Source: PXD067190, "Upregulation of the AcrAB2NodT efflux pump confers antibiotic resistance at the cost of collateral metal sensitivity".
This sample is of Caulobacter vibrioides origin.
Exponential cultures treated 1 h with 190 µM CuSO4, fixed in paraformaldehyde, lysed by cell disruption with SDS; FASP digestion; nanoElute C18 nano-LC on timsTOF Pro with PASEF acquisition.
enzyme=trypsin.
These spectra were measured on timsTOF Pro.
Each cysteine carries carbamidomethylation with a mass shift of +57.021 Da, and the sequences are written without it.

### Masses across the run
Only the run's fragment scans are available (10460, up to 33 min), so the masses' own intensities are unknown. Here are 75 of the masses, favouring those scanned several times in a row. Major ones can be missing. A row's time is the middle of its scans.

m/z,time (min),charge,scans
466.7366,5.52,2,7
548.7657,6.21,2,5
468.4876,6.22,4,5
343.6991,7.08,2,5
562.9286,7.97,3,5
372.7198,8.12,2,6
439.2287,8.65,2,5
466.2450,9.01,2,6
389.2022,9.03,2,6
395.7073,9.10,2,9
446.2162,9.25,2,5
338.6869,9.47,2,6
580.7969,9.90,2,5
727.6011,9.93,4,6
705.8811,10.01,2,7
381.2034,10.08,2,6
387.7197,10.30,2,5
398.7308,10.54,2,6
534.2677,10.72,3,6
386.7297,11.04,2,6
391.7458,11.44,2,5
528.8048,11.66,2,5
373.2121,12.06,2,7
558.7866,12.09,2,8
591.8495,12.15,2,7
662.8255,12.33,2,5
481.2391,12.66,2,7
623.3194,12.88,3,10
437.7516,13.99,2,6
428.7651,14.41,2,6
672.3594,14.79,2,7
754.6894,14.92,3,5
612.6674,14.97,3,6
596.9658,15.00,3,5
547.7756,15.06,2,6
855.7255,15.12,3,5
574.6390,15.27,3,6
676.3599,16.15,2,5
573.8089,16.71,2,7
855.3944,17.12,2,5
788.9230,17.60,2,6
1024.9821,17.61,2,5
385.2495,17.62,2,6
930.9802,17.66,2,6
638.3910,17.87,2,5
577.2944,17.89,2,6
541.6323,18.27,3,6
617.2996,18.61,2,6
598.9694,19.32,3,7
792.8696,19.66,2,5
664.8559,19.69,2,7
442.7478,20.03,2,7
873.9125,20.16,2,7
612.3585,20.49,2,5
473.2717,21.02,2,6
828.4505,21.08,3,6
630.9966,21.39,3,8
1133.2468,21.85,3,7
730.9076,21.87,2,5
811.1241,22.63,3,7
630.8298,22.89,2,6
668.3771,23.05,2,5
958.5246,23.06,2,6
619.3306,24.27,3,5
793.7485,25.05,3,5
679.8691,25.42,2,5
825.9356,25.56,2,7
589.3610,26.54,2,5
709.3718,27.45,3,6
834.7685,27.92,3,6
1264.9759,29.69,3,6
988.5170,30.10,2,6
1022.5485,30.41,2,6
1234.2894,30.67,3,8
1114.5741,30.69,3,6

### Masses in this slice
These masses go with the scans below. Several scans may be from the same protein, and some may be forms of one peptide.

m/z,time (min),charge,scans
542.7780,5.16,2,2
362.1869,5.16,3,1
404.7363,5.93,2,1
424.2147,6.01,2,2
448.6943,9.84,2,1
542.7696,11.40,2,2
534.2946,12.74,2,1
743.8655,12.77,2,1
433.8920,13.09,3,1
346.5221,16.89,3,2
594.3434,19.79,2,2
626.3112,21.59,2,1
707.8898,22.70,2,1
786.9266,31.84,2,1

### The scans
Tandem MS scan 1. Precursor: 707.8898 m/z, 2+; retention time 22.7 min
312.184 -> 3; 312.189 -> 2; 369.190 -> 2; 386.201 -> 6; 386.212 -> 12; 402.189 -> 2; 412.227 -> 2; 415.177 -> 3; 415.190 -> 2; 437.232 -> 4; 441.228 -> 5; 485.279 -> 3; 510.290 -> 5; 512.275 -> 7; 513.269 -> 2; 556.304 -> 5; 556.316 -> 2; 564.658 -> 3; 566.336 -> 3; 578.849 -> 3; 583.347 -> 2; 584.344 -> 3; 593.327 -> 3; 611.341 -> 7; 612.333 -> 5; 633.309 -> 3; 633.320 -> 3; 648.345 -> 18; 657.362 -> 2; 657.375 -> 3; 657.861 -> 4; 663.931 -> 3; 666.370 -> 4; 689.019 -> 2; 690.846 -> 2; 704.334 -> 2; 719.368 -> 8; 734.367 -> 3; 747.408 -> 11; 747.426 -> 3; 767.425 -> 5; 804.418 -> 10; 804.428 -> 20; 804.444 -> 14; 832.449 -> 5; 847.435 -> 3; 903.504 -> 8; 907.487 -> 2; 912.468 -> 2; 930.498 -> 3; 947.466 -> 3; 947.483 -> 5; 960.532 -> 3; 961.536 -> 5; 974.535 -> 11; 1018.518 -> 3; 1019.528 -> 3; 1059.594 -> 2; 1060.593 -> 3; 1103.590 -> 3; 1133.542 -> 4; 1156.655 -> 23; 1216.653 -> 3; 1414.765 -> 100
Possible sequences:
1) TPLEAVGVYVPGGR, probability 0.99
From: Histidinol dehydrogenase (hisD, Q9A5V1)
Ions assigned:
312.184 -> 3 ?; 312.189 -> 2 b3; 369.190 -> 2 y4-NH3; 386.201 -> 6 ?; 386.212 -> 12 y4; 402.189 -> 2 ?; 412.227 -> 2 ?; 415.177 -> 3 ?; 415.190 -> 2 ?; 437.232 -> 4 ?; 441.228 -> 5 b4; 485.279 -> 3 y5; 510.290 -> 5 PLEAV internal; 512.275 -> 7 b5; 513.269 -> 2 ?; 556.304 -> 5 ?; 556.316 -> 2 ?; 564.658 -> 3 ?; 566.336 -> 3 ?; 578.849 -> 3 ?; 583.347 -> 2 a6; 584.344 -> 3 ?; 593.327 -> 3 b6-H2O; 611.341 -> 7 b6; 612.333 -> 5 ?; 633.309 -> 3 ?; 633.320 -> 3 ?; 648.345 -> 18 y6; 657.362 -> 2 y13^2; 657.375 -> 3 ?; 657.861 -> 4 ?; 663.931 -> 3 ?; 666.370 -> 4 ?; 689.019 -> 2 ?; 690.846 -> 2 ?; 704.334 -> 2 ?; 719.368 -> 8 ?; 734.367 -> 3 ?; 747.408 -> 11 y7; 747.426 -> 3 ?; 767.425 -> 5 b8; 804.418 -> 10 ?; 804.428 -> 20 ?; 804.444 -> 14 y8; 832.449 -> 5 ?; 847.435 -> 3 ?; 903.504 -> 8 y9; 907.487 -> 2 ?; 912.468 -> 2 b9-H2O; 930.498 -> 3 b9; 947.466 -> 3 ?; 947.483 -> 5 ?; 960.532 -> 3 ?; 961.536 -> 5 ?; 974.535 -> 11 y10; 1018.518 -> 3 ?; 1019.528 -> 3 ?; 1059.594 -> 2 ?; 1060.593 -> 3 ?; 1103.590 -> 3 y11; 1133.542 -> 4 ?; 1156.655 -> 23 ?; 1216.653 -> 3 y12; 1414.765 -> 100 prec

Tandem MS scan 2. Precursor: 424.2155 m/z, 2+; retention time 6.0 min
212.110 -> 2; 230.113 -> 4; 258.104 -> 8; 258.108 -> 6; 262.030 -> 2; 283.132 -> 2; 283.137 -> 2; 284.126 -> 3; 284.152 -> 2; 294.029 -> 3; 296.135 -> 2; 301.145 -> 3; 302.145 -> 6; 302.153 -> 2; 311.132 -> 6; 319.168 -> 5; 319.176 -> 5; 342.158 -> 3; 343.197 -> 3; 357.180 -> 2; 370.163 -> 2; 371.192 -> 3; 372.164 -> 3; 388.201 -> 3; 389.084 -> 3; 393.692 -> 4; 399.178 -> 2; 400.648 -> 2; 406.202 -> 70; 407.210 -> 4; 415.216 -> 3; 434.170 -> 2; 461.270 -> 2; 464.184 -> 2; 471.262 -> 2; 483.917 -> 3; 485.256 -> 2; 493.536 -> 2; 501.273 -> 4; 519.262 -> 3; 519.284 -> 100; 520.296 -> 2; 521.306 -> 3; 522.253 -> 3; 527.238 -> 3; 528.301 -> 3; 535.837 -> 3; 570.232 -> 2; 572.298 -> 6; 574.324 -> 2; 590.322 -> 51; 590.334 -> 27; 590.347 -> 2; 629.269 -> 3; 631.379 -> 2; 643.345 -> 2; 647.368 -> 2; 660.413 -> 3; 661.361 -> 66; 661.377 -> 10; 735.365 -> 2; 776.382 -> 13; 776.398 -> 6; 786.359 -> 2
Possible sequences:
1) ADAALSSGR, probability 0.99
From: Small ribosomal subunit protein uS19 (rpsS, Q9A8U9)
Ions assigned:
212.110 -> 2 ?; 230.113 -> 4 a3; 258.104 -> 8 ?; 258.108 -> 6 b3; 262.030 -> 2 ?; 283.132 -> 2 ?; 283.137 -> 2 ?; 284.126 -> 3 ?; 284.152 -> 2 ?; 294.029 -> 3 ?; 296.135 -> 2 ?; 301.145 -> 3 ?; 302.145 -> 6 y3-NH3; 302.153 -> 2 ?; 311.132 -> 6 b4-H2O; 319.168 -> 5 ?; 319.176 -> 5 y3; 342.158 -> 3 ?; 343.197 -> 3 AALS internal; 357.180 -> 2 ?; 370.163 -> 2 ?; 371.192 -> 3 DAAL internal; 372.164 -> 3 ?; 388.201 -> 3 ?; 389.084 -> 3 ?; 393.692 -> 4 ?; 399.178 -> 2 ?; 400.648 -> 2 ?; 406.202 -> 70 y4; 407.210 -> 4 ?; 415.216 -> 3 prec-H2O^2; 434.170 -> 2 ?; 461.270 -> 2 ?; 464.184 -> 2 ?; 471.262 -> 2 ?; 483.917 -> 3 ?; 485.256 -> 2 ?; 493.536 -> 2 ?; 501.273 -> 4 y5-H2O; 519.262 -> 3 ?; 519.284 -> 100 y5; 520.296 -> 2 ?; 521.306 -> 3 ?; 522.253 -> 3 ?; 527.238 -> 3 ?; 528.301 -> 3 ?; 535.837 -> 3 ?; 570.232 -> 2 ?; 572.298 -> 6 ?; 574.324 -> 2 ?; 590.322 -> 51 y6; 590.334 -> 27 ?; 590.347 -> 2 ?; 629.269 -> 3 ?; 631.379 -> 2 ?; 643.345 -> 2 y7-H2O; 647.368 -> 2 ?; 660.413 -> 3 ?; 661.361 -> 66 y7; 661.377 -> 10 ?; 735.365 -> 2 ?; 776.382 -> 13 y8; 776.398 -> 6 ?; 786.359 -> 2 ?

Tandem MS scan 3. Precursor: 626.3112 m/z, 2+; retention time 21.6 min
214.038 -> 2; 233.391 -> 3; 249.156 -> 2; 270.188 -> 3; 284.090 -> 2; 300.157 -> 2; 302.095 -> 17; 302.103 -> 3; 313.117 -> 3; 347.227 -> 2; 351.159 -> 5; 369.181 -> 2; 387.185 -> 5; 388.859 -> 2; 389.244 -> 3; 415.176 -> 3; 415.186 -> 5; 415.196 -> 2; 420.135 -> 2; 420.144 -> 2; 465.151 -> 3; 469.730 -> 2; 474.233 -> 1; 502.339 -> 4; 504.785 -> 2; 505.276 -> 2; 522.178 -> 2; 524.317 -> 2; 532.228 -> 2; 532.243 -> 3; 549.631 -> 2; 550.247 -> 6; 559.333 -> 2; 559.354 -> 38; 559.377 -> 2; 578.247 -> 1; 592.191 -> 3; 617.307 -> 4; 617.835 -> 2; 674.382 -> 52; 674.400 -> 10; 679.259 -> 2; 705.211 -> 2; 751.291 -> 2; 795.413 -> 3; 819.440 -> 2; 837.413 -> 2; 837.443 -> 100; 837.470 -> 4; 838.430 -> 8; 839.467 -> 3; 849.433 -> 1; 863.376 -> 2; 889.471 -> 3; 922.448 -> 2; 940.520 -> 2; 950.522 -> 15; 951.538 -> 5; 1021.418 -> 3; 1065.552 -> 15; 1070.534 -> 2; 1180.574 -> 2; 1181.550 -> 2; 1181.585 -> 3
Possible sequences:
1) ADLDTLEM[+15.9949]LSK, probability 0.90
From: protein O-GlcNAc transferase (CC_1107, Q9A987)
Ions assigned:
214.038 -> 2 ?; 233.391 -> 3 ?; 249.156 -> 2 ?; 270.188 -> 3 ?; 284.090 -> 2 ?; 300.157 -> 2 b3; 302.095 -> 17 ?; 302.103 -> 3 ?; 313.117 -> 3 ?; 347.227 -> 2 y3; 351.159 -> 5 ?; 369.181 -> 2 ?; 387.185 -> 5 ?; 388.859 -> 2 ?; 389.244 -> 3 ?; 415.176 -> 3 ?; 415.186 -> 5 b4; 415.196 -> 2 ?; 420.135 -> 2 ?; 420.144 -> 2 ?; 465.151 -> 3 ?; 469.730 -> 2 ?; 474.233 -> 1 ?; 502.339 -> 4 ?; 504.785 -> 2 ?; 505.276 -> 2 ?; 522.178 -> 2 ?; 524.317 -> 2 ?; 532.228 -> 2 ?; 532.243 -> 3 ?; 549.631 -> 2 ?; 550.247 -> 6 ?; 559.333 -> 2 ?; 559.354 -> 38 ?; 559.377 -> 2 ?; 578.247 -> 1 ?; 592.191 -> 3 ?; 617.307 -> 4 prec-H2O^2; 617.835 -> 2 ?; 674.382 -> 52 ?; 674.400 -> 10 ?; 679.259 -> 2 ?; 705.211 -> 2 ?; 751.291 -> 2 ?; 795.413 -> 3 ?; 819.440 -> 2 y7-H2O; 837.413 -> 2 ?; 837.443 -> 100 y7; 837.470 -> 4 ?; 838.430 -> 8 ?; 839.467 -> 3 ?; 849.433 -> 1 ?; 863.376 -> 2 ?; 889.471 -> 3 ?; 922.448 -> 2 ?; 940.520 -> 2 ?; 950.522 -> 15 ?; 951.538 -> 5 ?; 1021.418 -> 3 ?; 1065.552 -> 15 y9; 1070.534 -> 2 ?; 1180.574 -> 2 y10; 1181.550 -> 2 ?; 1181.585 -> 3 y10 13C

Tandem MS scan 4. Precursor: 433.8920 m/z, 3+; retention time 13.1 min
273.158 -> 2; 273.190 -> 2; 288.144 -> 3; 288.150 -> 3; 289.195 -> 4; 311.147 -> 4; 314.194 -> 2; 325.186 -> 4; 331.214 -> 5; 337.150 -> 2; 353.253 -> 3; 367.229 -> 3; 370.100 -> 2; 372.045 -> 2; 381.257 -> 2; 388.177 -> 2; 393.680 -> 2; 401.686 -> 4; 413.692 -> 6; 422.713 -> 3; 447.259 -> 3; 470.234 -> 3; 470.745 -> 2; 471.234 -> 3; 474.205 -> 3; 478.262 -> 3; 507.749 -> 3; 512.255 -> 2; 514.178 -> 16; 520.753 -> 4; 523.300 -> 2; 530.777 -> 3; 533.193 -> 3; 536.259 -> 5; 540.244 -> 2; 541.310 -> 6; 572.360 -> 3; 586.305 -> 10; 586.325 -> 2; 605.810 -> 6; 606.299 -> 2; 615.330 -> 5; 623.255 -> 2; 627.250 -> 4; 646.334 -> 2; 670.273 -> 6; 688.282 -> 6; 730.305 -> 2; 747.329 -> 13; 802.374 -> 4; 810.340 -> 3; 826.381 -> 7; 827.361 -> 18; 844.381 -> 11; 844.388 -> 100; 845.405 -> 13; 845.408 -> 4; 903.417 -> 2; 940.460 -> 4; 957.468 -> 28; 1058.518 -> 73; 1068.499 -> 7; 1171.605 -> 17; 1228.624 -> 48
Possible sequences:
1) AGLTLPGDEDRR, probability 0.99
From: 2-oxoglutarate dehydrogenase E1 component (CC_0339, Q9AB92)
Ions assigned:
273.158 -> 2 ?; 273.190 -> 2 ?; 288.144 -> 3 ?; 288.150 -> 3 y4^2; 289.195 -> 4 ?; 311.147 -> 4 ?; 314.194 -> 2 y2-NH3; 325.186 -> 4 b4-H2O; 331.214 -> 5 y2; 337.150 -> 2 y5-NH3^2; 353.253 -> 3 ?; 367.229 -> 3 ?; 370.100 -> 2 ?; 372.045 -> 2 ?; 381.257 -> 2 ?; 388.177 -> 2 ?; 393.680 -> 2 ?; 401.686 -> 4 ?; 413.692 -> 6 y7-H2O^2; 422.713 -> 3 ?; 447.259 -> 3 ?; 470.234 -> 3 y8-H2O^2; 470.745 -> 2 ?; 471.234 -> 3 ?; 474.205 -> 3 ?; 478.262 -> 3 ?; 507.749 -> 3 ?; 512.255 -> 2 ?; 514.178 -> 16 PGDED internal; 520.753 -> 4 y9-H2O^2; 523.300 -> 2 ?; 530.777 -> 3 ?; 533.193 -> 3 ?; 536.259 -> 5 ?; 540.244 -> 2 ?; 541.310 -> 6 ?; 572.360 -> 3 ?; 586.305 -> 10 y10^2; 586.325 -> 2 ?; 605.810 -> 6 y11-H2O^2; 606.299 -> 2 y11-NH3^2; 615.330 -> 5 ?; 623.255 -> 2 ?; 627.250 -> 4 ?; 646.334 -> 2 ?; 670.273 -> 6 PGDEDR internal; 688.282 -> 6 ?; 730.305 -> 2 y6-NH3; 747.329 -> 13 y6; 802.374 -> 4 ?; 810.340 -> 3 ?; 826.381 -> 7 y7-H2O; 827.361 -> 18 y7-NH3; 844.381 -> 11 ?; 844.388 -> 100 y7; 845.405 -> 13 ?; 845.408 -> 4 ?; 903.417 -> 2 ?; 940.460 -> 4 ?; 957.468 -> 28 y8; 1058.518 -> 73 y9; 1068.499 -> 7 ?; 1171.605 -> 17 y10; 1228.624 -> 48 y11

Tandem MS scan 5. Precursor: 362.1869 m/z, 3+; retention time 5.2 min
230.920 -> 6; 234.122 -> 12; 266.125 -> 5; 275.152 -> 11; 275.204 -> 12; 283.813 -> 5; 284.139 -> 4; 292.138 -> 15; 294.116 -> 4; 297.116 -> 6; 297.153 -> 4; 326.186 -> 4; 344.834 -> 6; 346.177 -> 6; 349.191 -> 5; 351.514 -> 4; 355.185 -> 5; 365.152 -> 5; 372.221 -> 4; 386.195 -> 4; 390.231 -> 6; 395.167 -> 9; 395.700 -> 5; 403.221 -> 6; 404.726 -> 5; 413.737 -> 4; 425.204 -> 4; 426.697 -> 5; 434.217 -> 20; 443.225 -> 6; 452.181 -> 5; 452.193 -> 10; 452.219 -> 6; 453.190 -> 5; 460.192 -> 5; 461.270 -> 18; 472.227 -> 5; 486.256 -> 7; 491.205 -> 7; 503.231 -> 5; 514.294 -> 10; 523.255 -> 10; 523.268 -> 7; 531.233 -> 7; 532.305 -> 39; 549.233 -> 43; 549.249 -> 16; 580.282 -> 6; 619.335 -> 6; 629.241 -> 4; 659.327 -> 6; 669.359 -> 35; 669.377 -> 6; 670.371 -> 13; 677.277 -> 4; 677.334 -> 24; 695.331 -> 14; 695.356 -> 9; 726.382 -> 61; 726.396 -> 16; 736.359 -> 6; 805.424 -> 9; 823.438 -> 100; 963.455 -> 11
Possible sequences:
1) NFPGHAADKK, probability 0.99
From: Small ribosomal subunit protein uS19 (rpsS, Q9A8U9)
Ions assigned:
230.920 -> 6 ?; 234.122 -> 12 a2; 266.125 -> 5 GHA internal; 275.152 -> 11 y8^3; 275.204 -> 12 y2; 283.813 -> 5 ?; 284.139 -> 4 ?; 292.138 -> 15 PGH internal; 294.116 -> 4 ?; 297.116 -> 6 ?; 297.153 -> 4 ?; 326.186 -> 4 y6-H2O^2; 344.834 -> 6 ?; 346.177 -> 6 ?; 349.191 -> 5 ?; 351.514 -> 4 ?; 355.185 -> 5 y7-NH3^2; 365.152 -> 5 ?; 372.221 -> 4 y3-H2O; 386.195 -> 4 ?; 390.231 -> 6 y3; 395.167 -> 9 HAAD internal; 395.700 -> 5 ?; 403.221 -> 6 y8-H2O^2; 404.726 -> 5 ?; 413.737 -> 4 ?; 425.204 -> 4 ?; 426.697 -> 5 ?; 434.217 -> 20 ?; 443.225 -> 6 ?; 452.181 -> 5 ?; 452.193 -> 10 ?; 452.219 -> 6 ?; 453.190 -> 5 ?; 460.192 -> 5 ?; 461.270 -> 18 y4; 472.227 -> 5 ?; 486.256 -> 7 ?; 491.205 -> 7 ?; 503.231 -> 5 ?; 514.294 -> 10 y5-H2O; 523.255 -> 10 ?; 523.268 -> 7 ?; 531.233 -> 7 ?; 532.305 -> 39 y5; 549.233 -> 43 ?; 549.249 -> 16 ?; 580.282 -> 6 ?; 619.335 -> 6 ?; 629.241 -> 4 ?; 659.327 -> 6 ?; 669.359 -> 35 ?; 669.377 -> 6 y6; 670.371 -> 13 ?; 677.277 -> 4 ?; 677.334 -> 24 ?; 695.331 -> 14 b7; 695.356 -> 9 ?; 726.382 -> 61 ?; 726.396 -> 16 y7; 736.359 -> 6 ?; 805.424 -> 9 y8-H2O; 823.438 -> 100 y8; 963.455 -> 11 ?

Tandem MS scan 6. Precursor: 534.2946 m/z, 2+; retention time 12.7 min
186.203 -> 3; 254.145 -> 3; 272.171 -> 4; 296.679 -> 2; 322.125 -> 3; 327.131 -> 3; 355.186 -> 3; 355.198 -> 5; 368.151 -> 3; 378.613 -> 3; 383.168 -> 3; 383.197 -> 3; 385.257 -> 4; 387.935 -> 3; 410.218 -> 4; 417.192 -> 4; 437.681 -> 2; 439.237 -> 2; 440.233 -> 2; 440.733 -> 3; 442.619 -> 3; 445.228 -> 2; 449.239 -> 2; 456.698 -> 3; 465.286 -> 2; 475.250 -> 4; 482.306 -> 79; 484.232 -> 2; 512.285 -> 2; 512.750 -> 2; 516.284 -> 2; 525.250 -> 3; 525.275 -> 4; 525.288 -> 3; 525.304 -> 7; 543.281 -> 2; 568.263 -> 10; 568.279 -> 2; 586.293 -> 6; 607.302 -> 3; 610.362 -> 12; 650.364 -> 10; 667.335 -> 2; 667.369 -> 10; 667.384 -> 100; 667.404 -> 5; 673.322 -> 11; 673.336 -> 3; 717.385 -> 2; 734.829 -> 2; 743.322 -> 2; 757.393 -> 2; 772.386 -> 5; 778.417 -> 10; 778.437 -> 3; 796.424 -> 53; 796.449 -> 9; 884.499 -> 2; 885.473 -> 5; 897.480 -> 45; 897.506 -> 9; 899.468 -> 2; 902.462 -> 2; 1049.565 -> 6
Possible sequences:
1) GLTEGQPLPR, probability 0.99
From: Phosphoribosylaminoimidazole-succinocarboxamide synthase 1 (purC1, Q9A5F9)
Ions assigned:
186.203 -> 3 ?; 254.145 -> 3 b3-H2O; 272.171 -> 4 y2; 296.679 -> 2 ?; 322.125 -> 3 ?; 327.131 -> 3 ?; 355.186 -> 3 ?; 355.198 -> 5 ?; 368.151 -> 3 ?; 378.613 -> 3 ?; 383.168 -> 3 ?; 383.197 -> 3 b4-H2O; 385.257 -> 4 y3; 387.935 -> 3 ?; 410.218 -> 4 ?; 417.192 -> 4 ?; 437.681 -> 2 ?; 439.237 -> 2 ?; 440.233 -> 2 y8-H2O^2; 440.733 -> 3 y8-NH3^2; 442.619 -> 3 ?; 445.228 -> 2 ?; 449.239 -> 2 y8^2; 456.698 -> 3 ?; 465.286 -> 2 y4-NH3; 475.250 -> 4 ?; 482.306 -> 79 y4; 484.232 -> 2 ?; 512.285 -> 2 ?; 512.750 -> 2 ?; 516.284 -> 2 ?; 525.250 -> 3 ?; 525.275 -> 4 ?; 525.288 -> 3 prec-H2O^2; 525.304 -> 7 ?; 543.281 -> 2 ?; 568.263 -> 10 ?; 568.279 -> 2 b6-H2O; 586.293 -> 6 b6; 607.302 -> 3 ?; 610.362 -> 12 y5; 650.364 -> 10 y6-NH3; 667.335 -> 2 ?; 667.369 -> 10 ?; 667.384 -> 100 y6; 667.404 -> 5 ?; 673.322 -> 11 ?; 673.336 -> 3 ?; 717.385 -> 2 ?; 734.829 -> 2 ?; 743.322 -> 2 ?; 757.393 -> 2 ?; 772.386 -> 5 ?; 778.417 -> 10 b8-H2O; 778.437 -> 3 ?; 796.424 -> 53 b8; 796.449 -> 9 ?; 884.499 -> 2 ?; 885.473 -> 5 ?; 897.480 -> 45 y8; 897.506 -> 9 ?; 899.468 -> 2 ?; 902.462 -> 2 ?; 1049.565 -> 6 ?

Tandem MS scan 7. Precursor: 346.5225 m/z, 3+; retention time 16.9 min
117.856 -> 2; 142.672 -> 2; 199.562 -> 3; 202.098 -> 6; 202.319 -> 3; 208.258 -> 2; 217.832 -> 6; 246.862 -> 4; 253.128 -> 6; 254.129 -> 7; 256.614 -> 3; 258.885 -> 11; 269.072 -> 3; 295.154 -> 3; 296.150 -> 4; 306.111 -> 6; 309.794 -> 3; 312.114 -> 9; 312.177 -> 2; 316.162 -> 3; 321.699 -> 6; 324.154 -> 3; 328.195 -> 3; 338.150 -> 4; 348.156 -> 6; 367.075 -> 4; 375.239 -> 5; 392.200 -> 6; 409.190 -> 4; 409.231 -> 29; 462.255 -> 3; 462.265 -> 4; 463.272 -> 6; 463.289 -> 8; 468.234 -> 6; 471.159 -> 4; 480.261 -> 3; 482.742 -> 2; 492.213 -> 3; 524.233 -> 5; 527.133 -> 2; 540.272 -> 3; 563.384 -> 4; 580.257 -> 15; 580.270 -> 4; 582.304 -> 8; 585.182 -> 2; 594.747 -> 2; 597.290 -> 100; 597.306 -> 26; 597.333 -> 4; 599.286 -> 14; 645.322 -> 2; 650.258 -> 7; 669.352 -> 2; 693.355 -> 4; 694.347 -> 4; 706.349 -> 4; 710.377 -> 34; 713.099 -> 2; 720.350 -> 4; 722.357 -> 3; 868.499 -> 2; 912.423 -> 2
Possible sequences:
1) DIVLGMPHR, probability 0.99
From: 2-oxoglutarate dehydrogenase E1 component (CC_0339, Q9AB92)
Ions assigned:
117.856 -> 2 ?; 142.672 -> 2 ?; 199.562 -> 3 ?; 202.098 -> 6 ?; 202.319 -> 3 ?; 208.258 -> 2 ?; 217.832 -> 6 ?; 246.862 -> 4 ?; 253.128 -> 6 ?; 254.129 -> 7 ?; 256.614 -> 3 ?; 258.885 -> 11 ?; 269.072 -> 3 ?; 295.154 -> 3 y2-NH3; 296.150 -> 4 ?; 306.111 -> 6 ?; 309.794 -> 3 ?; 312.114 -> 9 ?; 312.177 -> 2 y2; 316.162 -> 3 ?; 321.699 -> 6 ?; 324.154 -> 3 ?; 328.195 -> 3 ?; 338.150 -> 4 ?; 348.156 -> 6 ?; 367.075 -> 4 ?; 375.239 -> 5 ?; 392.200 -> 6 y3-NH3; 409.190 -> 4 ?; 409.231 -> 29 y3; 462.255 -> 3 ?; 462.265 -> 4 ?; 463.272 -> 6 ?; 463.289 -> 8 ?; 468.234 -> 6 ?; 471.159 -> 4 ?; 480.261 -> 3 ?; 482.742 -> 2 ?; 492.213 -> 3 ?; 524.233 -> 5 ?; 527.133 -> 2 ?; 540.272 -> 3 y4; 563.384 -> 4 ?; 580.257 -> 15 ?; 580.270 -> 4 y5-NH3; 582.304 -> 8 ?; 585.182 -> 2 ?; 594.747 -> 2 ?; 597.290 -> 100 y5; 597.306 -> 26 ?; 597.333 -> 4 ?; 599.286 -> 14 ?; 645.322 -> 2 ?; 650.258 -> 7 ?; 669.352 -> 2 ?; 693.355 -> 4 y6-NH3; 694.347 -> 4 ?; 706.349 -> 4 ?; 710.377 -> 34 y6; 713.099 -> 2 ?; 720.350 -> 4 ?; 722.357 -> 3 ?; 868.499 -> 2 ?; 912.423 -> 2 ?

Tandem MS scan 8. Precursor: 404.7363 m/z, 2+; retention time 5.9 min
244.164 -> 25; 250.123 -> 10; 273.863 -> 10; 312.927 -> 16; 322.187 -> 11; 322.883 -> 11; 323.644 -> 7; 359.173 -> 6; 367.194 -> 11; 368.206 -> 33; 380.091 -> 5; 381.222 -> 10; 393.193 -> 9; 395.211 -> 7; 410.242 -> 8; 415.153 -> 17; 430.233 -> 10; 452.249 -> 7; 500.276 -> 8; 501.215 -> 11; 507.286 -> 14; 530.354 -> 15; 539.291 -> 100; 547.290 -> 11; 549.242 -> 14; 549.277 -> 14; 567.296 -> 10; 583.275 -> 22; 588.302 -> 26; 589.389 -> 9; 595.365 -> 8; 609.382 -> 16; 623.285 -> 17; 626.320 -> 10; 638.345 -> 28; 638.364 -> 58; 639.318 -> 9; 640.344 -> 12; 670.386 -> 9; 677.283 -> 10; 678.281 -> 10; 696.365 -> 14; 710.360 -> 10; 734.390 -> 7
Possible sequences:
1) GLVSAHPK, probability 0.95
From: Fe-S cluster assembly protein SufB (CA606_05415, A0A290MIK1)
Ions assigned:
244.164 -> 25 y2; 250.123 -> 10 ?; 273.863 -> 10 ?; 312.927 -> 16 ?; 322.187 -> 11 ?; 322.883 -> 11 ?; 323.644 -> 7 ?; 359.173 -> 6 ?; 367.194 -> 11 ?; 368.206 -> 33 ?; 380.091 -> 5 ?; 381.222 -> 10 y3; 393.193 -> 9 ?; 395.211 -> 7 ?; 410.242 -> 8 b5-H2O; 415.153 -> 17 ?; 430.233 -> 10 ?; 452.249 -> 7 ?; 500.276 -> 8 ?; 501.215 -> 11 ?; 507.286 -> 14 ?; 530.354 -> 15 ?; 539.291 -> 100 y5; 547.290 -> 11 b6-H2O; 549.242 -> 14 ?; 549.277 -> 14 ?; 567.296 -> 10 ?; 583.275 -> 22 ?; 588.302 -> 26 ?; 589.389 -> 9 ?; 595.365 -> 8 ?; 609.382 -> 16 ?; 623.285 -> 17 ?; 626.320 -> 10 ?; 638.345 -> 28 ?; 638.364 -> 58 y6; 639.318 -> 9 ?; 640.344 -> 12 ?; 670.386 -> 9 ?; 677.283 -> 10 ?; 678.281 -> 10 ?; 696.365 -> 14 ?; 710.360 -> 10 ?; 734.390 -> 7 ?

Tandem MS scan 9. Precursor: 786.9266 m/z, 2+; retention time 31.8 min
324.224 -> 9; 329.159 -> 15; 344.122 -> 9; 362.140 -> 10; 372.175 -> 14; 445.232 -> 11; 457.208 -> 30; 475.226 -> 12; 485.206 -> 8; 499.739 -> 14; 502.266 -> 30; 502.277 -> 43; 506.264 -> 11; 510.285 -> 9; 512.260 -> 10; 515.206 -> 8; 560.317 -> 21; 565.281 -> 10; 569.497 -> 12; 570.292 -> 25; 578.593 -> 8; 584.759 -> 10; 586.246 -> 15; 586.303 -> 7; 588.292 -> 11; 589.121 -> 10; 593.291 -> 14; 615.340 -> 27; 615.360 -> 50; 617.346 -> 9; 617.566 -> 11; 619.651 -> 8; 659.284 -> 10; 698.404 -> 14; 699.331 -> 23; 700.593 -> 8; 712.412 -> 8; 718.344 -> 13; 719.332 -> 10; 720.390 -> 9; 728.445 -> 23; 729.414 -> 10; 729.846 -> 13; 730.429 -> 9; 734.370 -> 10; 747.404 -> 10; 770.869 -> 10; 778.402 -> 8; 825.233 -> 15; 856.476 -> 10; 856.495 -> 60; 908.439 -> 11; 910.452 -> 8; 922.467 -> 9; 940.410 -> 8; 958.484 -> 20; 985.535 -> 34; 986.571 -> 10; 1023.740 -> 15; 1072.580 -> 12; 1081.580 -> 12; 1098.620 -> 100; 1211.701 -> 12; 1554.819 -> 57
Possible sequences:
1) EMTILEQLLGNVGR, probability 0.99
From: Outer membrane protein assembly factor BamE domain-containing protein (CC_1365, Q9A8I8)
Ions assigned:
324.224 -> 9 ?; 329.159 -> 15 ?; 344.122 -> 9 b3-H2O; 362.140 -> 10 b3; 372.175 -> 14 ?; 445.232 -> 11 ?; 457.208 -> 30 b4-H2O; 475.226 -> 12 b4; 485.206 -> 8 ?; 499.739 -> 14 ?; 502.266 -> 30 ?; 502.277 -> 43 y5; 506.264 -> 11 ?; 510.285 -> 9 ?; 512.260 -> 10 ?; 515.206 -> 8 ?; 560.317 -> 21 ?; 565.281 -> 10 ?; 569.497 -> 12 ?; 570.292 -> 25 b5-H2O; 578.593 -> 8 ?; 584.759 -> 10 ?; 586.246 -> 15 ?; 586.303 -> 7 ?; 588.292 -> 11 ?; 589.121 -> 10 ?; 593.291 -> 14 ?; 615.340 -> 27 ?; 615.360 -> 50 y6; 617.346 -> 9 ?; 617.566 -> 11 ?; 619.651 -> 8 ?; 659.284 -> 10 ?; 698.404 -> 14 ?; 699.331 -> 23 b6-H2O; 700.593 -> 8 ?; 712.412 -> 8 ?; 718.344 -> 13 ?; 719.332 -> 10 ?; 720.390 -> 9 ?; 728.445 -> 23 y7; 729.414 -> 10 ?; 729.846 -> 13 ?; 730.429 -> 9 ?; 734.370 -> 10 ?; 747.404 -> 10 ?; 770.869 -> 10 ?; 778.402 -> 8 prec-NH3^2; 825.233 -> 15 ?; 856.476 -> 10 ?; 856.495 -> 60 y8; 908.439 -> 11 ?; 910.452 -> 8 ?; 922.467 -> 9 ?; 940.410 -> 8 ?; 958.484 -> 20 b8; 985.535 -> 34 y9; 986.571 -> 10 ?; 1023.740 -> 15 ?; 1072.580 -> 12 ?; 1081.580 -> 12 y10-NH3; 1098.620 -> 100 y10; 1211.701 -> 12 y11; 1554.819 -> 57 ?

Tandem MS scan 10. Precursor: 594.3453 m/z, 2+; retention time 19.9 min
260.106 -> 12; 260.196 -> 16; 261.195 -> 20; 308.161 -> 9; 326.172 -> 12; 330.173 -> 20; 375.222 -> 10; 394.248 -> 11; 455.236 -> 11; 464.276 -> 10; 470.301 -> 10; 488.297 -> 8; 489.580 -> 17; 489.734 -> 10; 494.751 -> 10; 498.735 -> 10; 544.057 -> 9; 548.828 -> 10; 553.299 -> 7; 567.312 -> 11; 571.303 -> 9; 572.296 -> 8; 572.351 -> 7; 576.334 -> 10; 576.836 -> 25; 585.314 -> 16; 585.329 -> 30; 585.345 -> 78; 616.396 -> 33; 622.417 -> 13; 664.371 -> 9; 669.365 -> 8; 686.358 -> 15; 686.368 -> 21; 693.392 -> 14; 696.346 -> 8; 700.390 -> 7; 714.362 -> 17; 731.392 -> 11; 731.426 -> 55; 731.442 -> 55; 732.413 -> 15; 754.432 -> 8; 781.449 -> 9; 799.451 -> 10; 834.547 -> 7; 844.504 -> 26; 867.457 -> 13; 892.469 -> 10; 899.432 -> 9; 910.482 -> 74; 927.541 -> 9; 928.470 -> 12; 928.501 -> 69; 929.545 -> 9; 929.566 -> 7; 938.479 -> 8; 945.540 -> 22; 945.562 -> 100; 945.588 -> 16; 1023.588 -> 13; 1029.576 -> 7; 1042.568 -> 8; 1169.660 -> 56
Possible sequences:
1) ELTLDKLDIK, probability 0.99
From: 2-oxoglutarate dehydrogenase E1 component (CC_0339, Q9AB92)
Ions assigned:
260.106 -> 12 ?; 260.196 -> 16 y2; 261.195 -> 20 ?; 308.161 -> 9 ?; 326.172 -> 12 b3-H2O; 330.173 -> 20 ?; 375.222 -> 10 y3; 394.248 -> 11 ?; 455.236 -> 11 ?; 464.276 -> 10 y8-H2O^2; 470.301 -> 10 y4-H2O; 488.297 -> 8 ?; 489.580 -> 17 ?; 489.734 -> 10 ?; 494.751 -> 10 ?; 498.735 -> 10 ?; 544.057 -> 9 ?; 548.828 -> 10 ?; 553.299 -> 7 ?; 567.312 -> 11 ?; 571.303 -> 9 ?; 572.296 -> 8 b5; 572.351 -> 7 ?; 576.334 -> 10 ?; 576.836 -> 25 ?; 585.314 -> 16 ?; 585.329 -> 30 ?; 585.345 -> 78 prec-H2O^2; 616.396 -> 33 y5; 622.417 -> 13 ?; 664.371 -> 9 ?; 669.365 -> 8 ?; 686.358 -> 15 ?; 686.368 -> 21 ?; 693.392 -> 14 ?; 696.346 -> 8 ?; 700.390 -> 7 b6; 714.362 -> 17 ?; 731.392 -> 11 ?; 731.426 -> 55 y6; 731.442 -> 55 ?; 732.413 -> 15 ?; 754.432 -> 8 ?; 781.449 -> 9 ?; 799.451 -> 10 ?; 834.547 -> 7 ?; 844.504 -> 26 y7; 867.457 -> 13 ?; 892.469 -> 10 ?; 899.432 -> 9 ?; 910.482 -> 74 b8-H2O; 927.541 -> 9 y8-H2O; 928.470 -> 12 ?; 928.501 -> 69 b8; 929.545 -> 9 ?; 929.566 -> 7 ?; 938.479 -> 8 ?; 945.540 -> 22 ?; 945.562 -> 100 y8; 945.588 -> 16 ?; 1023.588 -> 13 b9-H2O; 1029.576 -> 7 ?; 1042.568 -> 8 ?; 1169.660 -> 56 ?

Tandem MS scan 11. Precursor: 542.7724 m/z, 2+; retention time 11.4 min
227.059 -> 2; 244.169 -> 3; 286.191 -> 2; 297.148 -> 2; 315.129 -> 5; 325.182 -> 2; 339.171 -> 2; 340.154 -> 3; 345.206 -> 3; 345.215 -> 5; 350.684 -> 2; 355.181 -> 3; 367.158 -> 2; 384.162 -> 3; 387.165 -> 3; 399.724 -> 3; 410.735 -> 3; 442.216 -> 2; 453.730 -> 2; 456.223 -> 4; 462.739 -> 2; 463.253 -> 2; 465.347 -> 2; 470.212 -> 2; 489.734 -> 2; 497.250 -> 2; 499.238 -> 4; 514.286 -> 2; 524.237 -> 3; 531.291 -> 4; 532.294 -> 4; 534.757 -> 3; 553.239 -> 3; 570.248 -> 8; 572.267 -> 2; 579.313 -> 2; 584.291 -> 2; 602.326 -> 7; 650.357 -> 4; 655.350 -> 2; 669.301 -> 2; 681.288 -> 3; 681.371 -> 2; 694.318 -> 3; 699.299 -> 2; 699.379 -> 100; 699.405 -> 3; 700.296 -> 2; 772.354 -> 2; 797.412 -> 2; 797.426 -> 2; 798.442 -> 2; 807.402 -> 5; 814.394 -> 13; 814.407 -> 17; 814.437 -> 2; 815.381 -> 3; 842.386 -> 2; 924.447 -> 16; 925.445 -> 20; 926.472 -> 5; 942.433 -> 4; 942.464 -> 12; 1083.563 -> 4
Possible sequences:
1) AAQDPAWTPK, probability 0.99
From: 2-oxoglutarate dehydrogenase E1 component (CC_0339, Q9AB92)
Ions assigned:
227.059 -> 2 ?; 244.169 -> 3 y2; 286.191 -> 2 ?; 297.148 -> 2 ?; 315.129 -> 5 AQD internal; 325.182 -> 2 ?; 339.171 -> 2 ?; 340.154 -> 3 ?; 345.206 -> 3 ?; 345.215 -> 5 y3; 350.684 -> 2 ?; 355.181 -> 3 ?; 367.158 -> 2 ?; 384.162 -> 3 ?; 387.165 -> 3 ?; 399.724 -> 3 ?; 410.735 -> 3 ?; 442.216 -> 2 ?; 453.730 -> 2 ?; 456.223 -> 4 PAWT internal; 462.739 -> 2 ?; 463.253 -> 2 ?; 465.347 -> 2 ?; 470.212 -> 2 ?; 489.734 -> 2 ?; 497.250 -> 2 ?; 499.238 -> 4 ?; 514.286 -> 2 ?; 524.237 -> 3 ?; 531.291 -> 4 y4; 532.294 -> 4 ?; 534.757 -> 3 ?; 553.239 -> 3 ?; 570.248 -> 8 ?; 572.267 -> 2 ?; 579.313 -> 2 ?; 584.291 -> 2 ?; 602.326 -> 7 y5; 650.357 -> 4 ?; 655.350 -> 2 ?; 669.301 -> 2 ?; 681.288 -> 3 ?; 681.371 -> 2 y6-H2O; 694.318 -> 3 ?; 699.299 -> 2 ?; 699.379 -> 100 y6; 699.405 -> 3 ?; 700.296 -> 2 ?; 772.354 -> 2 ?; 797.412 -> 2 ?; 797.426 -> 2 ?; 798.442 -> 2 ?; 807.402 -> 5 ?; 814.394 -> 13 ?; 814.407 -> 17 y7; 814.437 -> 2 ?; 815.381 -> 3 ?; 842.386 -> 2 ?; 924.447 -> 16 y8-H2O; 925.445 -> 20 y8-NH3; 926.472 -> 5 ?; 942.433 -> 4 ?; 942.464 -> 12 y8; 1083.563 -> 4 ?

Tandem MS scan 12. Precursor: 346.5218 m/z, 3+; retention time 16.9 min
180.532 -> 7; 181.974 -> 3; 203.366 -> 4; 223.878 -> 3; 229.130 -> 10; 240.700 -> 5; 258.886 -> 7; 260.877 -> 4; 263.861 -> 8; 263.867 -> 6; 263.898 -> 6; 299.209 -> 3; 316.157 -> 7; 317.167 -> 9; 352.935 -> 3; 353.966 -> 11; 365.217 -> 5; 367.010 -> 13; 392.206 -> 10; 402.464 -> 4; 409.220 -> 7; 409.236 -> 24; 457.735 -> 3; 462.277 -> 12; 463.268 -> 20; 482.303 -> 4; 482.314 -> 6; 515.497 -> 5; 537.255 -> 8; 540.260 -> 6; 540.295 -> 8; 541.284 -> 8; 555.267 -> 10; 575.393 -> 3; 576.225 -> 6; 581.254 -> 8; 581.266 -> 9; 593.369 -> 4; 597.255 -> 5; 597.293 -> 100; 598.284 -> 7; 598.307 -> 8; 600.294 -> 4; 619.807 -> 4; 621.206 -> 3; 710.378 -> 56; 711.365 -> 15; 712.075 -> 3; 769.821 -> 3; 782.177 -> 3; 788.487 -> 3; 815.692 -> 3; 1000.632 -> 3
The same precursor as scan 7 and at about the same time. The peaks in common include that scan's y3, y4, y5 and y6.
Possible sequences:
1) DIVLGMPHR, probability 0.98
From: 2-oxoglutarate dehydrogenase E1 component (CC_0339, Q9AB92)
Ions assigned:
180.532 -> 7 ?; 181.974 -> 3 ?; 203.366 -> 4 ?; 223.878 -> 3 ?; 229.130 -> 10 ?; 240.700 -> 5 ?; 258.886 -> 7 ?; 260.877 -> 4 ?; 263.861 -> 8 ?; 263.867 -> 6 ?; 263.898 -> 6 ?; 299.209 -> 3 ?; 316.157 -> 7 ?; 317.167 -> 9 ?; 352.935 -> 3 ?; 353.966 -> 11 ?; 365.217 -> 5 ?; 367.010 -> 13 ?; 392.206 -> 10 y3-NH3; 402.464 -> 4 ?; 409.220 -> 7 ?; 409.236 -> 24 y3; 457.735 -> 3 ?; 462.277 -> 12 ?; 463.268 -> 20 ?; 482.303 -> 4 ?; 482.314 -> 6 ?; 515.497 -> 5 ?; 537.255 -> 8 ?; 540.260 -> 6 y4; 540.295 -> 8 ?; 541.284 -> 8 ?; 555.267 -> 10 ?; 575.393 -> 3 ?; 576.225 -> 6 ?; 581.254 -> 8 ?; 581.266 -> 9 ?; 593.369 -> 4 ?; 597.255 -> 5 ?; 597.293 -> 100 y5; 598.284 -> 7 ?; 598.307 -> 8 ?; 600.294 -> 4 ?; 619.807 -> 4 ?; 621.206 -> 3 ?; 710.378 -> 56 y6; 711.365 -> 15 ?; 712.075 -> 3 ?; 769.821 -> 3 ?; 782.177 -> 3 ?; 788.487 -> 3 ?; 815.692 -> 3 ?; 1000.632 -> 3 ?

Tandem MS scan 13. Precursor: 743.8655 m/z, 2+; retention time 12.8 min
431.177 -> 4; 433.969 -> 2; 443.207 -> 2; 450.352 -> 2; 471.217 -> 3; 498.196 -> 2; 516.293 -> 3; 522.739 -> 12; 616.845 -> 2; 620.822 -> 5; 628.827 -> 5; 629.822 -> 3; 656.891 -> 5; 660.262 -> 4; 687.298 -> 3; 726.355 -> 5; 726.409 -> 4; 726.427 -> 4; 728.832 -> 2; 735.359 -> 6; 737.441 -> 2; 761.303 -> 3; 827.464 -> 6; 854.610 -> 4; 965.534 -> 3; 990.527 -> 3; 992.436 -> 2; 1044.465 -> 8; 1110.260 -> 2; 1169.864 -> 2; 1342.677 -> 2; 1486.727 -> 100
Possible sequences:
1) TEEHYTPLNNIR, probability 0.90
From: 2-oxoglutarate dehydrogenase E1 component (CC_0339, Q9AB92)
Ions assigned:
431.177 -> 4 ?; 433.969 -> 2 ?; 443.207 -> 2 ?; 450.352 -> 2 ?; 471.217 -> 3 ?; 498.196 -> 2 ?; 516.293 -> 3 y4; 522.739 -> 12 ?; 616.845 -> 2 ?; 620.822 -> 5 ?; 628.827 -> 5 y10^2; 629.822 -> 3 ?; 656.891 -> 5 ?; 660.262 -> 4 b5; 687.298 -> 3 ?; 726.355 -> 5 ?; 726.409 -> 4 ?; 726.427 -> 4 y6; 728.832 -> 2 ?; 735.359 -> 6 prec-NH3^2; 737.441 -> 2 ?; 761.303 -> 3 b6; 827.464 -> 6 y7; 854.610 -> 4 ?; 965.534 -> 3 ?; 990.527 -> 3 y8; 992.436 -> 2 ?; 1044.465 -> 8 ?; 1110.260 -> 2 ?; 1169.864 -> 2 ?; 1342.677 -> 2 ?; 1486.727 -> 100 prec

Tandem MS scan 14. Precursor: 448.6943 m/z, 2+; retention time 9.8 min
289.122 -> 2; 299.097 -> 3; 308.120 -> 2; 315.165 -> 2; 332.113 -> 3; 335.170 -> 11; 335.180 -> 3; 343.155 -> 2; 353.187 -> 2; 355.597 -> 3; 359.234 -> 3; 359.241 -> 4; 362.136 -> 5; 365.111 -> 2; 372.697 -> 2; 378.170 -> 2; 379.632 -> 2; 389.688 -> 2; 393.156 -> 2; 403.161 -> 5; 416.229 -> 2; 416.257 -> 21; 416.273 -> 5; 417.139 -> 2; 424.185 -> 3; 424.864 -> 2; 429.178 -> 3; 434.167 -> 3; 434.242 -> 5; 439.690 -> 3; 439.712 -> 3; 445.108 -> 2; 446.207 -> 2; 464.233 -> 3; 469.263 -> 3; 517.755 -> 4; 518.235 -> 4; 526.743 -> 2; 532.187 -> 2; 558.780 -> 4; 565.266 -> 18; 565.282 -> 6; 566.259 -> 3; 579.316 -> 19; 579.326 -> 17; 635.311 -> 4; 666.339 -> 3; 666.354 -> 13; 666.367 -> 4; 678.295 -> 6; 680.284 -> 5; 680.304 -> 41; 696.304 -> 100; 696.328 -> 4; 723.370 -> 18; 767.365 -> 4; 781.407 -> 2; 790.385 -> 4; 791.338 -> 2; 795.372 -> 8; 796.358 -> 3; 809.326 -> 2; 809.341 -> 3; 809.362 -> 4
Possible sequences:
1) SEDMVGMK, probability 0.99
From: Small ribosomal subunit protein uS19 (rpsS, Q9A8U9)
Ions assigned:
289.122 -> 2 ?; 299.097 -> 3 ?; 308.120 -> 2 ?; 315.165 -> 2 ?; 332.113 -> 3 b3; 335.170 -> 11 y3; 335.180 -> 3 ?; 343.155 -> 2 ?; 353.187 -> 2 ?; 355.597 -> 3 ?; 359.234 -> 3 ?; 359.241 -> 4 ?; 362.136 -> 5 ?; 365.111 -> 2 ?; 372.697 -> 2 ?; 378.170 -> 2 ?; 379.632 -> 2 ?; 389.688 -> 2 ?; 393.156 -> 2 ?; 403.161 -> 5 ?; 416.229 -> 2 y4-H2O; 416.257 -> 21 ?; 416.273 -> 5 ?; 417.139 -> 2 ?; 424.185 -> 3 ?; 424.864 -> 2 ?; 429.178 -> 3 ?; 434.167 -> 3 ?; 434.242 -> 5 y4; 439.690 -> 3 prec-H2O^2; 439.712 -> 3 ?; 445.108 -> 2 ?; 446.207 -> 2 ?; 464.233 -> 3 ?; 469.263 -> 3 ?; 517.755 -> 4 ?; 518.235 -> 4 ?; 526.743 -> 2 ?; 532.187 -> 2 ?; 558.780 -> 4 ?; 565.266 -> 18 ?; 565.282 -> 6 y5; 566.259 -> 3 ?; 579.316 -> 19 ?; 579.326 -> 17 ?; 635.311 -> 4 ?; 666.339 -> 3 ?; 666.354 -> 13 ?; 666.367 -> 4 ?; 678.295 -> 6 ?; 680.284 -> 5 ?; 680.304 -> 41 y6; 696.304 -> 100 ?; 696.328 -> 4 ?; 723.370 -> 18 ?; 767.365 -> 4 ?; 781.407 -> 2 ?; 790.385 -> 4 ?; 791.338 -> 2 y7-H2O; 795.372 -> 8 ?; 796.358 -> 3 ?; 809.326 -> 2 ?; 809.341 -> 3 ?; 809.362 -> 4 y7

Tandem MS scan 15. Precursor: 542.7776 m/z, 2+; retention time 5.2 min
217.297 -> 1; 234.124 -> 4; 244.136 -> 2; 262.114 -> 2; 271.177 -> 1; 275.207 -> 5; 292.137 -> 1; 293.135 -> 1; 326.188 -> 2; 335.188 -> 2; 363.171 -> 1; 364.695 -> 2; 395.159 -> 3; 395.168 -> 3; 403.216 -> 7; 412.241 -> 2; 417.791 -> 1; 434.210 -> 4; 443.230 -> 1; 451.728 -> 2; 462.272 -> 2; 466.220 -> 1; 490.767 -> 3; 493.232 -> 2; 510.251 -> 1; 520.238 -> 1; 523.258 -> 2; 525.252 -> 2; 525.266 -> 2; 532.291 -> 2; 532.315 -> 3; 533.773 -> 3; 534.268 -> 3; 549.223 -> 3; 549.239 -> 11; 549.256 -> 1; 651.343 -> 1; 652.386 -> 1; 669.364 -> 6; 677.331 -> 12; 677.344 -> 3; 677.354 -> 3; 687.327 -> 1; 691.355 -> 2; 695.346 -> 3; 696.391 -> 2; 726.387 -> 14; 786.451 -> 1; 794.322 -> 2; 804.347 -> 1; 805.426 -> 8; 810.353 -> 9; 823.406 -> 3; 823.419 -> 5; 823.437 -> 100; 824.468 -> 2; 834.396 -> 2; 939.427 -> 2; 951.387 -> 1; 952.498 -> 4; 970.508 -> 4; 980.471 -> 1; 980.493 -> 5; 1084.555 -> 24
The same neutral mass as scan 5, in a different charge state and at about the same time. Shared peaks include scan 5's y2, y5, y6, y7 and y8.
Possible sequences:
1) NFPGHAADKK, probability 0.99
From: Small ribosomal subunit protein uS19 (rpsS, Q9A8U9)
Ions assigned:
217.297 -> 1 ?; 234.124 -> 4 a2; 244.136 -> 2 ?; 262.114 -> 2 b2; 271.177 -> 1 ?; 275.207 -> 5 y2; 292.137 -> 1 PGH internal; 293.135 -> 1 ?; 326.188 -> 2 y6-H2O^2; 335.188 -> 2 y6^2; 363.171 -> 1 ?; 364.695 -> 2 ?; 395.159 -> 3 ?; 395.168 -> 3 HAAD internal; 403.216 -> 7 y8-H2O^2; 412.241 -> 2 ?; 417.791 -> 1 ?; 434.210 -> 4 PGHAA internal; 443.230 -> 1 ?; 451.728 -> 2 ?; 462.272 -> 2 ?; 466.220 -> 1 ?; 490.767 -> 3 ?; 493.232 -> 2 ?; 510.251 -> 1 ?; 520.238 -> 1 ?; 523.258 -> 2 ?; 525.252 -> 2 ?; 525.266 -> 2 ?; 532.291 -> 2 ?; 532.315 -> 3 y5; 533.773 -> 3 prec-H2O^2; 534.268 -> 3 prec-NH3^2; 549.223 -> 3 ?; 549.239 -> 11 PGHAAD internal; 549.256 -> 1 ?; 651.343 -> 1 ?; 652.386 -> 1 ?; 669.364 -> 6 y6; 677.331 -> 12 ?; 677.344 -> 3 ?; 677.354 -> 3 ?; 687.327 -> 1 ?; 691.355 -> 2 ?; 695.346 -> 3 ?; 696.391 -> 2 ?; 726.387 -> 14 y7; 786.451 -> 1 ?; 794.322 -> 2 ?; 804.347 -> 1 ?; 805.426 -> 8 y8-H2O; 810.353 -> 9 b8; 823.406 -> 3 ?; 823.419 -> 5 ?; 823.437 -> 100 y8; 824.468 -> 2 ?; 834.396 -> 2 ?; 939.427 -> 2 ?; 951.387 -> 1 ?; 952.498 -> 4 y9-H2O; 970.508 -> 4 y9; 980.471 -> 1 ?; 980.493 -> 5 ?; 1084.555 -> 24 prec

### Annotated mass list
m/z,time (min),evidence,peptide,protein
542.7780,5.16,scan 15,NFPGHAADKK,rpsS
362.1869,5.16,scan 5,NFPGHAADKK,rpsS
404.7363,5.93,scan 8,GLVSAHPK,Fe-S cluster assembly protein SufB (A0A290MIK1)
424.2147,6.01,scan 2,ADAALSSGR,rpsS
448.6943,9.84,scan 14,SEDMVGMK,rpsS
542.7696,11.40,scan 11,AAQDPAWTPK,2-oxoglutarate dehydrogenase E1 component (Q9AB92)
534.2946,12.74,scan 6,GLTEGQPLPR,purC1
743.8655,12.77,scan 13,TEEHYTPLNNIR,2-oxoglutarate dehydrogenase E1 component (Q9AB92)
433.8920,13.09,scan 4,AGLTLPGDEDRR,2-oxoglutarate dehydrogenase E1 component (Q9AB92)
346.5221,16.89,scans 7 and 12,DIVLGMPHR,2-oxoglutarate dehydrogenase E1 component (Q9AB92)
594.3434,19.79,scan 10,ELTLDKLDIK,2-oxoglutarate dehydrogenase E1 component (Q9AB92)
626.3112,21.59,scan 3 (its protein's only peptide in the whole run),ADLDTLEM[+15.9949]LSK,protein O-GlcNAc transferase (Q9A987) (rests on one peptide)
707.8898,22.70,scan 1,TPLEAVGVYVPGGR,hisD
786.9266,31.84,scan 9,EMTILEQLLGNVGR,Outer membrane protein assembly factor BamE domain-containing protein (Q9A8I8)

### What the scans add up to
- Scans 2, 5, 14 and 15: 3 peptides of Small ribosomal subunit protein uS19 (rpsS, Q9A8U9). These scans cover residues 19-27, 63-70 and 79-88 of its 92 residues.
- Scans 4, 7, 10, 11, 12 and 13: 5 peptides of 2-oxoglutarate dehydrogenase E1 component (CC_0339, Q9AB92). These scans cover residues 50-59, 275-283, 564-575, 666-677 and 931-940 of its 976 residues.